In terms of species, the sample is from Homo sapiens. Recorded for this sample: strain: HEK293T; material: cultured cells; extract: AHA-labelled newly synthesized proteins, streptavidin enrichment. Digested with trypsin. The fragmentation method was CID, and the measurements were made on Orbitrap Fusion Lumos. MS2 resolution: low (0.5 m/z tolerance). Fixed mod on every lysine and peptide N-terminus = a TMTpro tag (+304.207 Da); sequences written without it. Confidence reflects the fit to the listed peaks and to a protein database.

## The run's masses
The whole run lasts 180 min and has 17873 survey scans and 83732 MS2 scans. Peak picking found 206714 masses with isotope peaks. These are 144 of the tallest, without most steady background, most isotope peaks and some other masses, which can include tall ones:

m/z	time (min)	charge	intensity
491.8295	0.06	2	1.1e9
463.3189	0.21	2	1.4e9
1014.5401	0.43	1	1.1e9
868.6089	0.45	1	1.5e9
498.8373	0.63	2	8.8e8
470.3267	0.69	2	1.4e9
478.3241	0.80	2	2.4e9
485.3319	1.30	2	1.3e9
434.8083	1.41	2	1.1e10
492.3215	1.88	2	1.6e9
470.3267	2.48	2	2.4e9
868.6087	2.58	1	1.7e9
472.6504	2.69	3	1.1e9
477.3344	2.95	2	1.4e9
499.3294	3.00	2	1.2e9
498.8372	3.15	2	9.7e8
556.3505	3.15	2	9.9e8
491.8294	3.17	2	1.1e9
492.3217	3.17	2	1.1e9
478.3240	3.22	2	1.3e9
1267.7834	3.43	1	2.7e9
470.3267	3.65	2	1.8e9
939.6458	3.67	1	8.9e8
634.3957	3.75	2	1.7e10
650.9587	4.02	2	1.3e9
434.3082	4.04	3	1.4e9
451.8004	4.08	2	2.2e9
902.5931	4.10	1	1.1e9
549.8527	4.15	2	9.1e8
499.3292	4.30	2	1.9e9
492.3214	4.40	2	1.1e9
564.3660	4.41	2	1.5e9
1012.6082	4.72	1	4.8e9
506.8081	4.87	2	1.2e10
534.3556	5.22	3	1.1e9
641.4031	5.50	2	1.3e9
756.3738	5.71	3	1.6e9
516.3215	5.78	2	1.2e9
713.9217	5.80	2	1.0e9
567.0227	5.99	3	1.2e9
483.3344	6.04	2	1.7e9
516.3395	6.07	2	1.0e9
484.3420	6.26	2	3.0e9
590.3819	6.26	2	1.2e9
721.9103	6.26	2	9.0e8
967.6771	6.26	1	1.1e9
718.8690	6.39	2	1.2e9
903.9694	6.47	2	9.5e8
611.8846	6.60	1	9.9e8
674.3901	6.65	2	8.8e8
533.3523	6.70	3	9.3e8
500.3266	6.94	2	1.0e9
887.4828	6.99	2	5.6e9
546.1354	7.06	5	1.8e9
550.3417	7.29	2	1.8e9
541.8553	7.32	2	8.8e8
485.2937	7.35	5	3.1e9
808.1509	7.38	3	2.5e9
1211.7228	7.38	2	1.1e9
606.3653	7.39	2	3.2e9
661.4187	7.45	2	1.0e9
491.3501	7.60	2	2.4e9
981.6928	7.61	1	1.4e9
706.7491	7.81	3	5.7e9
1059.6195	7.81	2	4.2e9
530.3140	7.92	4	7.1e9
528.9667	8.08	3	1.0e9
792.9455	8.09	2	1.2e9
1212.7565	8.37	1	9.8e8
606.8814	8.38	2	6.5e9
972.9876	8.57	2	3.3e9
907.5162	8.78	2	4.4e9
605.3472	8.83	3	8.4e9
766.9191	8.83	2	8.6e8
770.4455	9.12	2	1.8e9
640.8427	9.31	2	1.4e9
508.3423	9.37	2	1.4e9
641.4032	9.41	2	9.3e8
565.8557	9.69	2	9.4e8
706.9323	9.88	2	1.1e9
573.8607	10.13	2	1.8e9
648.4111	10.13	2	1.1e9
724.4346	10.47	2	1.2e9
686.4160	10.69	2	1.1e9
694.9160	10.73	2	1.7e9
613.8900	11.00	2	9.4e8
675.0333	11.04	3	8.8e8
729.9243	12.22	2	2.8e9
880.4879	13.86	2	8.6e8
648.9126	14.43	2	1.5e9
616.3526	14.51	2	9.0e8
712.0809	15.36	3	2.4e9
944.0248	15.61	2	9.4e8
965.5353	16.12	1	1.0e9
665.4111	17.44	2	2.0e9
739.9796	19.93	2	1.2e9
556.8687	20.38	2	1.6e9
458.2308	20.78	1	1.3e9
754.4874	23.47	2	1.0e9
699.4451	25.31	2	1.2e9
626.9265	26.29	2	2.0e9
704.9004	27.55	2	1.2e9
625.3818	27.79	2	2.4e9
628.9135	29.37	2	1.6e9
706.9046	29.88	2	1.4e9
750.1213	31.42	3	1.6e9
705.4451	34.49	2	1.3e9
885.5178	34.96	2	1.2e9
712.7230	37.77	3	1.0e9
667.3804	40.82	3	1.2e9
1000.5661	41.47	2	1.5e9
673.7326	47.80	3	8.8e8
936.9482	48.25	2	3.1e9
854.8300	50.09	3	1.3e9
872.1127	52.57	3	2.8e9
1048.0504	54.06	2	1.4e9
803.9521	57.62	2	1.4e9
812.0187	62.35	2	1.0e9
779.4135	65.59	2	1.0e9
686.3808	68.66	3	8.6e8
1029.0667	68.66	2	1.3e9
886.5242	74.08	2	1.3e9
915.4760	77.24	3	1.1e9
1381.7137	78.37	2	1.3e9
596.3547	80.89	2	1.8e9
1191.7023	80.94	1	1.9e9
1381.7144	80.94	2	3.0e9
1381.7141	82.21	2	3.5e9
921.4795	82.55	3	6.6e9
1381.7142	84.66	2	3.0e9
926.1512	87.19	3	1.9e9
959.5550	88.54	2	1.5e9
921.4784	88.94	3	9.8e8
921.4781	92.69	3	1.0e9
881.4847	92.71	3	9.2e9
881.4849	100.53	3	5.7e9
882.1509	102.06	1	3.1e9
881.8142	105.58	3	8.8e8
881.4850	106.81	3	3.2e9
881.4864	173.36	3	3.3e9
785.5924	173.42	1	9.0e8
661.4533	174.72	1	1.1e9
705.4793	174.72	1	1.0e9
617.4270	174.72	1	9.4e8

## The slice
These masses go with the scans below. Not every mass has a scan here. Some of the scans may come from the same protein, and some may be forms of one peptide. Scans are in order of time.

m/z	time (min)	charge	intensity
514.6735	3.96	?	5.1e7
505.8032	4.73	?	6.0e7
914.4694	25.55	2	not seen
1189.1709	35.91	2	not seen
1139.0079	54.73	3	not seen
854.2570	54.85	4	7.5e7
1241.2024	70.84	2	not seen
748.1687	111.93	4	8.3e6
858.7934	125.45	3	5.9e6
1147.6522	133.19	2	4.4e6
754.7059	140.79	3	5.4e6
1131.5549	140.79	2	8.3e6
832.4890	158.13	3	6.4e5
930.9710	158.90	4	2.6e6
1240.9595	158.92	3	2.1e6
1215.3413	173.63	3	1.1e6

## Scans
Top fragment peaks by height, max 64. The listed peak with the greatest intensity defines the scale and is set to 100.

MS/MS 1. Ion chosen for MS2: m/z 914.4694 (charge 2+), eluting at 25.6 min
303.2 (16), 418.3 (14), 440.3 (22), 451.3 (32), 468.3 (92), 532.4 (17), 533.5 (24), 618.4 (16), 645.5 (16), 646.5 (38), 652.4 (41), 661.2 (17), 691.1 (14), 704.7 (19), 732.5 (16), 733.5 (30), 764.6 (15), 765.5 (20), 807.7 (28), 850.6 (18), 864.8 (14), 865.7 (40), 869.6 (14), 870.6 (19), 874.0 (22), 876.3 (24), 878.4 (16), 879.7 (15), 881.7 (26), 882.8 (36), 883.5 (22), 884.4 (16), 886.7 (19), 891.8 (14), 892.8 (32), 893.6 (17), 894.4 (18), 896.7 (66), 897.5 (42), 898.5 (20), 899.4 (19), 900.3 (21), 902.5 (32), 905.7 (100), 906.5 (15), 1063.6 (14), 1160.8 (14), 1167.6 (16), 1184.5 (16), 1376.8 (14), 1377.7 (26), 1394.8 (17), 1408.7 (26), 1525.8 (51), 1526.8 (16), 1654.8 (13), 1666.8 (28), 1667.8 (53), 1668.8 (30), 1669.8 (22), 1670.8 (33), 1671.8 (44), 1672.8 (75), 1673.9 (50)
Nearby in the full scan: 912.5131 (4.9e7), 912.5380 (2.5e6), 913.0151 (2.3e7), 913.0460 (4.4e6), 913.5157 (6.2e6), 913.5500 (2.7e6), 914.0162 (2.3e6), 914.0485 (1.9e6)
Proposed sequence: ENLNAQMSSVFQR
Match confidence: 45%
Fragment ions: {"303.2": "y2", "1167.6": "y10", "1394.8": "y12", "661.2": "b3", "1525.8": "b11", "618.4": "y5-18", "1376.8": "y12-18", "1377.7": "y12-17", "905.7": "precursor-18^2+", "1526.8": "b11 iso1"}

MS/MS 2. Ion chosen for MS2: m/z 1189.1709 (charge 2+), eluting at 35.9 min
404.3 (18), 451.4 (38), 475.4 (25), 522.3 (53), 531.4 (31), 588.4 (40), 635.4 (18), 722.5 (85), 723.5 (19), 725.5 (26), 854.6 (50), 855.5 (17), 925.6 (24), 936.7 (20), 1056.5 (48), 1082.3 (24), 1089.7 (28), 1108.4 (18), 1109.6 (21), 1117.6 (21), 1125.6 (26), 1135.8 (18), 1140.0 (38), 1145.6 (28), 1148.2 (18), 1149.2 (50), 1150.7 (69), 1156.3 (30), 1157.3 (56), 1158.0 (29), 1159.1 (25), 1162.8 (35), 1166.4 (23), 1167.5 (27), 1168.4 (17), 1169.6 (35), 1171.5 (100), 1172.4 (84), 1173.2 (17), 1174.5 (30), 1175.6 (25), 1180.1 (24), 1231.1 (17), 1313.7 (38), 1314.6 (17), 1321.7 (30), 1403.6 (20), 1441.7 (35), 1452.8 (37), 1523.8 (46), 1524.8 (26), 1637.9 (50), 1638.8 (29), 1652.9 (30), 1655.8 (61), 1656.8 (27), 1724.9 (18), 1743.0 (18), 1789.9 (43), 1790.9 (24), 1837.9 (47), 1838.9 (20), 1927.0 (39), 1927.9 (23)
Proposed sequence: VAIHEAMEQQTISIAK
Match confidence: 99%
Fragment ions: {"451.4": "y1", "522.3": "y2", "635.4": "y3", "722.5": "y4", "936.7": "y6", "1321.7": "y9", "1452.8": "y10", "1523.8": "y11", "1652.9": "y12", "1789.9": "y13", "404.3": "b1", "475.4": "b2", "588.4": "b3", "725.5": "b4", "854.6": "b5", "925.6": "b6", "1056.5": "b7", "1313.7": "b9", "1441.7": "b10", "1655.8": "b12", "1927.0": "b15", "1637.9": "b12-18", "1724.9": "b13-18", "1837.9": "b14-18", "1180.1": "precursor-18^2+", "723.5": "y4 iso1", "855.5": "b5 iso1", "1314.6": "b9 iso1", "1524.8": "y11 iso1", "1638.8": "b12-18 iso1", "1656.8": "b12 iso1", "1790.9": "y13 iso1", "1927.9": "b15 iso1"}

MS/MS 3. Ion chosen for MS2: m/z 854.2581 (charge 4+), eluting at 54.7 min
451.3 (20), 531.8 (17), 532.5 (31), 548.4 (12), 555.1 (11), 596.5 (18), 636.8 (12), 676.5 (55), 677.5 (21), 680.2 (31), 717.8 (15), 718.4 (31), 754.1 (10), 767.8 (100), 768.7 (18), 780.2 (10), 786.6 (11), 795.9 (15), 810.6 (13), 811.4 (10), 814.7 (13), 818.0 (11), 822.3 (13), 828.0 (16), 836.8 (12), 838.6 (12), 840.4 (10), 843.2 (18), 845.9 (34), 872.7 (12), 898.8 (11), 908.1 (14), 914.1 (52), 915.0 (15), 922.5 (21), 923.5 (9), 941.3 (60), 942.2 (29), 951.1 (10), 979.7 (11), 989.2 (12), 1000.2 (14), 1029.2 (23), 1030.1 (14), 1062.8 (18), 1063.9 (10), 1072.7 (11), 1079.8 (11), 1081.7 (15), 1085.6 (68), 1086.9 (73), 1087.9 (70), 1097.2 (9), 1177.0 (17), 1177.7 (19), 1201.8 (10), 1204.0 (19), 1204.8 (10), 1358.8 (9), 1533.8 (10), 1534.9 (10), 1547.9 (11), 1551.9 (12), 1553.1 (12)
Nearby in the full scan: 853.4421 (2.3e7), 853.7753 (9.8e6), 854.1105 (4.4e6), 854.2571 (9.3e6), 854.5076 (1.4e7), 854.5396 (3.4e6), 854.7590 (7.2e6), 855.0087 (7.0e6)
Proposed sequence: LKPDEGGEVPVLNVSYKPQK
Match confidence: 99%
Fragment ions: {"451.3": "y1", "676.5": "y3", "555.1": "y4^2+", "1358.8": "y6", "680.2": "y6^2+", "786.6": "y8^2+", "843.2": "y9^2+", "941.3": "y11^2+", "1177.0": "y16^2+", "1062.8": "b4", "596.5": "b5^2+", "1533.8": "b9", "767.8": "b9^2+", "922.5": "b12^2+", "677.5": "y3 iso1", "1063.9": "b4 iso1", "1534.9": "b9 iso1"}

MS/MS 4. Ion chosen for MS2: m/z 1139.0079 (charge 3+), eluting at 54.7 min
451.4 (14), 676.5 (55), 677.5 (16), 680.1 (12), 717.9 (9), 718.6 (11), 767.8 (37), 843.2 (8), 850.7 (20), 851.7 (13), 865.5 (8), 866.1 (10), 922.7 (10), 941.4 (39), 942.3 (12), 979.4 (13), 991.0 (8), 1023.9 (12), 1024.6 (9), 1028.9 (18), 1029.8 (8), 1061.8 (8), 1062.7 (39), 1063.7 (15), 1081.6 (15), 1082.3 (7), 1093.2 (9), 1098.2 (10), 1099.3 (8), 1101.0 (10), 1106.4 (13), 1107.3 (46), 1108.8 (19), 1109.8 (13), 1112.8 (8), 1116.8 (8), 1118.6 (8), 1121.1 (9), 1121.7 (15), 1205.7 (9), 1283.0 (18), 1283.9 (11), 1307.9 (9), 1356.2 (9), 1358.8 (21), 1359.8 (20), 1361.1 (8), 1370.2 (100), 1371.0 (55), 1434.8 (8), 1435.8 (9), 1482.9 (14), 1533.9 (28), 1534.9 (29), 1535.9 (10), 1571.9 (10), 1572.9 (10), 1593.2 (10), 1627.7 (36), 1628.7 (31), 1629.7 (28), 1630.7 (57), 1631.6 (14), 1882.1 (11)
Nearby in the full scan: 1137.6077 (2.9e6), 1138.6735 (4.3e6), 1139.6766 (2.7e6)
Compared with scan 3, the neutral mass is about 1.00 Da heavier. The peaks in common include that scan's b4, b9, b9^2+, y1, y3, y6, y6^2+ and y11^2+.
Proposed sequence: LKPDEGGEVPVLN[+0.9840]VSYKPQK
Match confidence: 55%
Could also be: LKPDEGGEVPVLNVSYKPQ[+0.9840]K 10%
The doubt is over which residue is modified.
Fragment ions (first sequence): {"451.4": "y1", "676.5": "y3", "1108.8": "y4", "1358.8": "y6", "680.1": "y6^2+", "1572.9": "y8", "1882.1": "y11", "941.4": "y11^2+", "991.0": "y12^2+", "1112.8": "y15^2+", "1283.0": "y18^2+", "850.7": "b2", "1062.7": "b4", "1434.8": "b8", "717.9": "b8^2+", "1533.9": "b9", "767.8": "b9^2+", "865.5": "b11^2+", "1370.2": "b17^2+", "1482.9": "b19^2+", "677.5": "y3 iso1", "851.7": "b2 iso1", "1063.7": "b4 iso1", "1109.8": "y4 iso1", "1359.8": "y6 iso1", "1534.9": "b9 iso1"}

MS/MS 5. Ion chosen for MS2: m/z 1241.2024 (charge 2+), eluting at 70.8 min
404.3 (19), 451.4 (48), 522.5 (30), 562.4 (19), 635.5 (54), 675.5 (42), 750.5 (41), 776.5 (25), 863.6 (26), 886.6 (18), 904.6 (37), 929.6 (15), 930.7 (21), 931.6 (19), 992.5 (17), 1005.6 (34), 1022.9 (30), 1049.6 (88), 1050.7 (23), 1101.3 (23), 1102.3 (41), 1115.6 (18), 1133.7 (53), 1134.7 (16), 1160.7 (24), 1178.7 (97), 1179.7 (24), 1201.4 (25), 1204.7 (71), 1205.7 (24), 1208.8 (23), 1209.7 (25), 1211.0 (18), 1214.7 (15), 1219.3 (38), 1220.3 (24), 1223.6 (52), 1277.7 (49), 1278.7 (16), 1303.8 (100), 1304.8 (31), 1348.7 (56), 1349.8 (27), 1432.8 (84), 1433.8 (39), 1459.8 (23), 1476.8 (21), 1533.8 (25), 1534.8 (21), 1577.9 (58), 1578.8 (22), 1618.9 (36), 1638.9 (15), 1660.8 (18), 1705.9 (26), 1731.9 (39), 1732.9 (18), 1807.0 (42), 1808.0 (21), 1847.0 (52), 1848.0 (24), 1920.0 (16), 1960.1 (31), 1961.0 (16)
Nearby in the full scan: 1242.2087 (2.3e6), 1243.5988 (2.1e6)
Proposed sequence: VSALTQTQAVEGEIDLAK
Match confidence: 99%
Fragment ions: {"451.4": "y1", "522.5": "y2", "635.5": "y3", "750.5": "y4", "863.6": "y5", "992.5": "y6", "1049.6": "y7", "1178.7": "y8", "1277.7": "y9", "1348.7": "y10", "1476.8": "y11", "1577.9": "y12", "1705.9": "y13", "1807.0": "y14", "1920.0": "y15", "404.3": "b1", "562.4": "b3", "675.5": "b4", "776.5": "b5", "904.6": "b6", "1005.6": "b7", "1133.7": "b8", "1204.7": "b9", "1303.8": "b10", "1432.8": "b11", "1618.9": "b13", "1731.9": "b14", "1847.0": "b15", "1960.1": "b16", "1160.7": "y8-18", "1459.8": "y11-17", "886.6": "b6-18", "1115.6": "b8-18", "1050.7": "y7 iso1", "1134.7": "b8 iso1", "1179.7": "y8 iso1", "1205.7": "b9 iso1", "1278.7": "y9 iso1", "1304.8": "b10 iso1", "1349.8": "y10 iso1", "1433.8": "b11 iso1", "1578.8": "y12 iso1", "1732.9": "b14 iso1", "1808.0": "y14 iso1", "1848.0": "b15 iso1", "1961.0": "b16 iso1"}

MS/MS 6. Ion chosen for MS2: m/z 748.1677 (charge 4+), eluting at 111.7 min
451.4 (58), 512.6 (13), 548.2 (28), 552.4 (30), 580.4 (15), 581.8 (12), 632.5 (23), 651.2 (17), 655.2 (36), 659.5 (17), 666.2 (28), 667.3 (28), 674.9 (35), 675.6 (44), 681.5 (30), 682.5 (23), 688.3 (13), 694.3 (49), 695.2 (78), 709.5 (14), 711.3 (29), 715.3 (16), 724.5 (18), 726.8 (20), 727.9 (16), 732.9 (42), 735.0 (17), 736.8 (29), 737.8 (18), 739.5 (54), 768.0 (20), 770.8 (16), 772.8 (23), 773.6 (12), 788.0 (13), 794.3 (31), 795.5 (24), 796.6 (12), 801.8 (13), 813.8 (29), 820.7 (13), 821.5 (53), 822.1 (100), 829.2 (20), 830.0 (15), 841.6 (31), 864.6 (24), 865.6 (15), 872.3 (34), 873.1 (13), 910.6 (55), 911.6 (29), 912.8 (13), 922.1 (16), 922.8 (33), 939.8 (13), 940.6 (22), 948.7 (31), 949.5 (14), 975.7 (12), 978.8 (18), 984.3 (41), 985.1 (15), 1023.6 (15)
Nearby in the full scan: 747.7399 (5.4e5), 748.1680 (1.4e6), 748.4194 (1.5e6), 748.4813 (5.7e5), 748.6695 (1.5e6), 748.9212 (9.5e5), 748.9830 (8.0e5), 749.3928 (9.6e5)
Proposed sequence: unknown

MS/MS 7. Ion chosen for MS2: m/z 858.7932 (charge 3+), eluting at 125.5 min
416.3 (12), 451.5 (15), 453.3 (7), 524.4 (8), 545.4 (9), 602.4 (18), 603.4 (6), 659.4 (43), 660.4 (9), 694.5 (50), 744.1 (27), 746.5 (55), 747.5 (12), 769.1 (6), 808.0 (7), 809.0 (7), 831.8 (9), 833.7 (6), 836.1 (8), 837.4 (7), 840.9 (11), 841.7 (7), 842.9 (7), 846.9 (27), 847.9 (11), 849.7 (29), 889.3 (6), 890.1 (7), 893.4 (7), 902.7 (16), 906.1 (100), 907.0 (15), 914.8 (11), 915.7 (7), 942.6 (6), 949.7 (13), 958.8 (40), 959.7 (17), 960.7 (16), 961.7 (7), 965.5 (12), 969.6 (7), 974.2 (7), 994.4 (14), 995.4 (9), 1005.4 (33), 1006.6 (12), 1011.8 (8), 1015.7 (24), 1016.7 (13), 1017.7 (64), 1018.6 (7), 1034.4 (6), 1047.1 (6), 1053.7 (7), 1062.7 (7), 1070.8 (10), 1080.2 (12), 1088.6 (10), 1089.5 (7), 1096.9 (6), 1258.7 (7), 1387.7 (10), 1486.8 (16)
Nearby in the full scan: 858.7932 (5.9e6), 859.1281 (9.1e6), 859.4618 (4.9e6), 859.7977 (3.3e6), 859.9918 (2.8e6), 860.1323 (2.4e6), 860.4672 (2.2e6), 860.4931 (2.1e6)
Proposed sequence: QIENIIDQEVQTLSGGELQR
Match confidence: 99%
Fragment ions: {"416.3": "y3", "545.4": "y4", "602.4": "y5", "659.4": "y6", "746.5": "y7", "1088.6": "y10", "893.4": "y16^2+", "902.7": "b5", "1258.7": "b8", "1387.7": "b9", "694.5": "b9^2+", "1486.8": "b10", "744.1": "b10^2+", "808.0": "b11^2+", "958.8": "b14^2+", "1080.2": "b17^2+", "942.6": "y9-18", "1062.7": "y19-18^2+", "849.7": "b12-18^2+", "906.1": "b13-18^2+", "949.7": "b14-18^2+", "1015.7": "b6 or b16^2+", "603.4": "y5 iso1", "660.4": "y6 iso1", "747.5": "y7 iso1", "1089.5": "y10 iso1"}

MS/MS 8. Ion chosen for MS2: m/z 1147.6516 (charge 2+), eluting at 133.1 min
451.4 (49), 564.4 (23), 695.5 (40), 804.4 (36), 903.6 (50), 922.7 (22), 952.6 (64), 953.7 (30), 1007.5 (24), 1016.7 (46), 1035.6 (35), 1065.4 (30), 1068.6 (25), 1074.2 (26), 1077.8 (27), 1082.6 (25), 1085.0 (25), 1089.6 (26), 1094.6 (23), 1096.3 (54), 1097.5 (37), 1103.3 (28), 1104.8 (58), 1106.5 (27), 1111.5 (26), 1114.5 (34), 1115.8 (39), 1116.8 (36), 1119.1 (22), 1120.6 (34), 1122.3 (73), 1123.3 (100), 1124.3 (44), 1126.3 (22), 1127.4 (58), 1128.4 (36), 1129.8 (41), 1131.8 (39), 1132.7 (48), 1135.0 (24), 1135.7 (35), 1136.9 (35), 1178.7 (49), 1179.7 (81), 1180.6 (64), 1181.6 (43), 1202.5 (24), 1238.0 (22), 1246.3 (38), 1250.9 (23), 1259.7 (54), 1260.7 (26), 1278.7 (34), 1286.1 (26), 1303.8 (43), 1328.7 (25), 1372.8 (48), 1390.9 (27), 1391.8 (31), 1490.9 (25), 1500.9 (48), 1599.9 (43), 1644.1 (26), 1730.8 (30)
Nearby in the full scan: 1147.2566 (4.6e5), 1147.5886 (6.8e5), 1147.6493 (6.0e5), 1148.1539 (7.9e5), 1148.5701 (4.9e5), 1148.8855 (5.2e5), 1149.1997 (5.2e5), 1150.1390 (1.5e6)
Proposed sequence: PSGEEVLQDIQVMLK
Match confidence: 99%
Fragment ions: {"451.4": "y1", "564.4": "y2", "695.5": "y3", "922.7": "y5", "1035.6": "y6", "1278.7": "y8", "1391.8": "y9", "1490.9": "y10", "804.4": "b5", "1016.7": "b7", "1259.7": "b9", "1372.8": "b10", "1500.9": "b11", "1599.9": "b12", "1730.8": "b13", "903.6": "b6 or y13^2+", "1260.7": "b9 iso1"}

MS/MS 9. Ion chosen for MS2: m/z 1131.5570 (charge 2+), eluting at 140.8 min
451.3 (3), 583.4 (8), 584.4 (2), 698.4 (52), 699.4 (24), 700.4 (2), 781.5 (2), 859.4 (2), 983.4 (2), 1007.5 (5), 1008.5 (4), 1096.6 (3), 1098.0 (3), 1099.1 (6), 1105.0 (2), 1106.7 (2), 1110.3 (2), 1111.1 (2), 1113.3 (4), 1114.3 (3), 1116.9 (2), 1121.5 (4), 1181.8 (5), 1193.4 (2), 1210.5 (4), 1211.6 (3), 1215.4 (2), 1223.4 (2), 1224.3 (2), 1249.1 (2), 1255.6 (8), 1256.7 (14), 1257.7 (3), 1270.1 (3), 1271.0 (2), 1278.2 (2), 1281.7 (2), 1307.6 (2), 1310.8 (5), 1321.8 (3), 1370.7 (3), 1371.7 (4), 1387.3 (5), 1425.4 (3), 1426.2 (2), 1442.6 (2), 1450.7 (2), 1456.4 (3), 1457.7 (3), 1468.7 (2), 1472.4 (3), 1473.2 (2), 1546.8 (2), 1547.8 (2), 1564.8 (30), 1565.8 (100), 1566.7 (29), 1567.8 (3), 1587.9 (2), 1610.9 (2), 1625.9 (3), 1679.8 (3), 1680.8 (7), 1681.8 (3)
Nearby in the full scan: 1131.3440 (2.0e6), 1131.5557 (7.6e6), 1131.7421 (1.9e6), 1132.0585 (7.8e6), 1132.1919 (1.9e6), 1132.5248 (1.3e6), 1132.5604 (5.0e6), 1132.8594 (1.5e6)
Proposed sequence: YDDPPDWQEILTYFR
Match confidence: 99%
Fragment ions: {"699.4": "y5", "1255.6": "y9", "1370.7": "y10", "1564.8": "y12", "1679.8": "y13", "583.4": "b2", "698.4": "b3", "1007.5": "b6", "1321.8": "b8", "1547.8": "y12-17", "584.4": "b2 iso1", "700.4": "y5 iso1", "1008.5": "b6 iso1"}

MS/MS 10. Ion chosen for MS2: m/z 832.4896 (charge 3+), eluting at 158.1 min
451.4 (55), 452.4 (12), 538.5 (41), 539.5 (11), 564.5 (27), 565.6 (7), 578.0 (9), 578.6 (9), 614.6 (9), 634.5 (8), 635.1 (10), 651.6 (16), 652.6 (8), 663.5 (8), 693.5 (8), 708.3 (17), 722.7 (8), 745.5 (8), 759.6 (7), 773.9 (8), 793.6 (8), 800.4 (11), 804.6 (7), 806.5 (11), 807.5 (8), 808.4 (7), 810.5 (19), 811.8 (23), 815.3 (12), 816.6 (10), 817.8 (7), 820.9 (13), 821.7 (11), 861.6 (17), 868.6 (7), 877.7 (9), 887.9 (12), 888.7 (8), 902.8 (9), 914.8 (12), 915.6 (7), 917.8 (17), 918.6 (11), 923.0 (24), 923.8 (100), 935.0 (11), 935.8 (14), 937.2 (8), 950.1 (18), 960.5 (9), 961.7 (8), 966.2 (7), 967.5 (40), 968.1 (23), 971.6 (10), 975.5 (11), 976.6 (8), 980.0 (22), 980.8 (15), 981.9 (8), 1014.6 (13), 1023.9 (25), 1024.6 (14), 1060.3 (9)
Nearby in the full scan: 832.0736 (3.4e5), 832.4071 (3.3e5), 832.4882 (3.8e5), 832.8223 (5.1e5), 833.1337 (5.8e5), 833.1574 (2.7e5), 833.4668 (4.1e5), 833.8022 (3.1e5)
Proposed sequence: LDGPILQILFMNNAISK
Match confidence: 99%
Fragment ions: {"451.4": "y1", "538.5": "y2", "651.6": "y3", "722.7": "y4", "578.0": "b8^2+", "708.3": "b10^2+", "887.9": "b13^2+", "634.5": "b9^2+ or y3-17", "452.4": "y1 iso1", "539.5": "y2 iso1", "652.6": "y3 iso1"}

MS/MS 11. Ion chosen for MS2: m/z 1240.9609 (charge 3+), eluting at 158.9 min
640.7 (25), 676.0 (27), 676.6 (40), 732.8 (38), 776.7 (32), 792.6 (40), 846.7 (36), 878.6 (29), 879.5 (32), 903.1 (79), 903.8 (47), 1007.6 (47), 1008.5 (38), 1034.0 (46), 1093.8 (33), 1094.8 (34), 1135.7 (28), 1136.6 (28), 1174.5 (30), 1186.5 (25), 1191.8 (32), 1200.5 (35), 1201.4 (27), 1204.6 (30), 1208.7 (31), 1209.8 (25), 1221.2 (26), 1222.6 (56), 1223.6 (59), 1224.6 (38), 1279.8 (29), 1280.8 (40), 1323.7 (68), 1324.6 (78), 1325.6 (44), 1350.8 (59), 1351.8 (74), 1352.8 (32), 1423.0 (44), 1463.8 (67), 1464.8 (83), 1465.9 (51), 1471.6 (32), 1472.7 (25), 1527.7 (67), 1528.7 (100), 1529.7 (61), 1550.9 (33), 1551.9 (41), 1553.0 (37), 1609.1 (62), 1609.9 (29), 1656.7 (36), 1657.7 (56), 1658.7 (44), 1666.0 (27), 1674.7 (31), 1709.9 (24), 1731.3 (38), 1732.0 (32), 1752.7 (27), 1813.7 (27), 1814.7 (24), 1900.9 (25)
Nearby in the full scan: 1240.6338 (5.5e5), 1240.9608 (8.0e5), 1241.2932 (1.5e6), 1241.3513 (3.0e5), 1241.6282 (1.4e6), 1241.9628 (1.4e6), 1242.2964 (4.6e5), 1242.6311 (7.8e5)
Proposed sequence: LFQVSTLDAALSGTLSGVEGFTSQEDQEMLSR
Match confidence: 90%
Fragment ions: {"1007.6": "y8", "1135.7": "y9", "1222.6": "y10", "1323.7": "y11", "1527.7": "y13", "1656.7": "y14", "1186.5": "y22^2+", "792.6": "b4", "879.5": "b5", "1093.8": "b7", "1208.7": "b8", "1279.8": "b9", "640.7": "b9^2+", "1350.8": "b10", "676.0": "b10^2+", "1463.8": "b11", "1550.9": "b12", "1204.6": "y10-18", "1191.8": "b8-17", "878.6": "y7 or y15^2+", "1008.5": "y8 iso1", "1209.8": "b8 iso1"}

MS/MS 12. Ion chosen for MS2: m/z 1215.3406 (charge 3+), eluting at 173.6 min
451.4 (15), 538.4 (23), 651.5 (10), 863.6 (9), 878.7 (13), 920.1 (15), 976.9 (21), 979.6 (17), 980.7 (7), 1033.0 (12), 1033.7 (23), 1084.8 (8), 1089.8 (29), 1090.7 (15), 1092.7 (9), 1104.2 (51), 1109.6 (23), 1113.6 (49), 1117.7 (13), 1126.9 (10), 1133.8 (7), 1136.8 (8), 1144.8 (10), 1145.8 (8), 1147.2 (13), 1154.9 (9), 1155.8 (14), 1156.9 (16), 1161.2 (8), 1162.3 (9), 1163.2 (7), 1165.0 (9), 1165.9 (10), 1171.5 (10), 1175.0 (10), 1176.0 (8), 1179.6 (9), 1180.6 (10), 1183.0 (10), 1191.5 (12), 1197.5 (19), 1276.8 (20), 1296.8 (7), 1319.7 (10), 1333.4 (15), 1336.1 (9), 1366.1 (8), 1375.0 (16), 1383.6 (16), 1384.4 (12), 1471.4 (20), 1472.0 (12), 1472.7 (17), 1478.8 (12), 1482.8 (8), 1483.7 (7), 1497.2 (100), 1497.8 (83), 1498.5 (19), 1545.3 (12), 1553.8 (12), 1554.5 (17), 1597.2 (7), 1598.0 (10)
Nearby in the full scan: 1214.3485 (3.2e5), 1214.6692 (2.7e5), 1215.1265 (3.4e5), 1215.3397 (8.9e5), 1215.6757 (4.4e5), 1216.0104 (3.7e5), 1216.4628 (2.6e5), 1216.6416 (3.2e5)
Proposed sequence: IDVTAEEEQYQ[+0.9840]DLLLIMELLTNLLSK
Match confidence: 55%
Could also be: IDVTAEEEQYQDLLLIMELLTNLLSK with an M+1 precursor 25%; IDVTAEEEQ[+0.9840]YQDLLLIMELLTNLLSK 5%
The 1 Da shift has two readings: isotope or deamidation.
Fragment ions (first sequence): {"451.4": "y1", "538.4": "y2", "651.5": "y3", "878.7": "y5", "979.6": "y6", "1092.7": "y7", "1191.5": "b8", "1319.7": "b9", "1482.8": "b10", "1033.7": "b15^2+", "1155.8": "b17^2+", "1276.8": "b19^2+", "1333.4": "b20^2+", "1497.2": "b23^2+", "1553.8": "b24^2+", "1375.0": "b21-18^2+", "980.7": "y6 iso1", "1483.7": "b10 iso1"}

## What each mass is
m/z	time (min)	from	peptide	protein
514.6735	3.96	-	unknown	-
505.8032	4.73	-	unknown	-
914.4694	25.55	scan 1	ENLNAQMSSVFQR (only a guess)	XPO4, if the peptide is right
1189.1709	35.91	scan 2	VAIHEAMEQQTISIAK	MCM5
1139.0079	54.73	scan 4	LKPDEGGEVPVLN[+0.9840]VSYKPQK (uncertain)	ABCE1, if the peptide is right
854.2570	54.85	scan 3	LKPDEGGEVPVLNVSYKPQK	ABCE1
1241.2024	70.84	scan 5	VSALTQTQAVEGEIDLAK	MCM5
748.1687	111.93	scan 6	unknown	-
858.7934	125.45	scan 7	QIENIIDQEVQTLSGGELQR	ABCE1
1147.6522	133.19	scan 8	PSGEEVLQDIQVMLK	MCM5
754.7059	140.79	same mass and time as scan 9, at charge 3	YDDPPDWQEILTYFR	ABCE1
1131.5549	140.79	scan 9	YDDPPDWQEILTYFR	ABCE1
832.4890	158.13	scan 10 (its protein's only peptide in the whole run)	LDGPILQILFMNNAISK	ZCCHC8 (rests on one peptide)
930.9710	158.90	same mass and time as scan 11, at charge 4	LFQVSTLDAALSGTLSGVEGFTSQEDQEMLSR	MCM5
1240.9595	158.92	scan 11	LFQVSTLDAALSGTLSGVEGFTSQEDQEMLSR	MCM5
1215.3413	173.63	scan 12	IDVTAEEEQYQ[+0.9840]DLLLIMELLTNLLSK (uncertain)	XPO4

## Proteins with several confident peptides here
- Scans 2, 5, 8 and 11: 4 peptides of DNA replication licensing factor MCM5 (MCM5, P33992). These scans cover residues 115-129, 456-471, 541-558 and 643-674 of its 734 residues.
- Scans 3, 7 and 9: 3 peptides of ATP-binding cassette sub-family E member 1 (ABCE1, P61221). These scans cover residues 134-148, 396-415 and 450-469 of its 599 residues. Scan 4 may belong here too.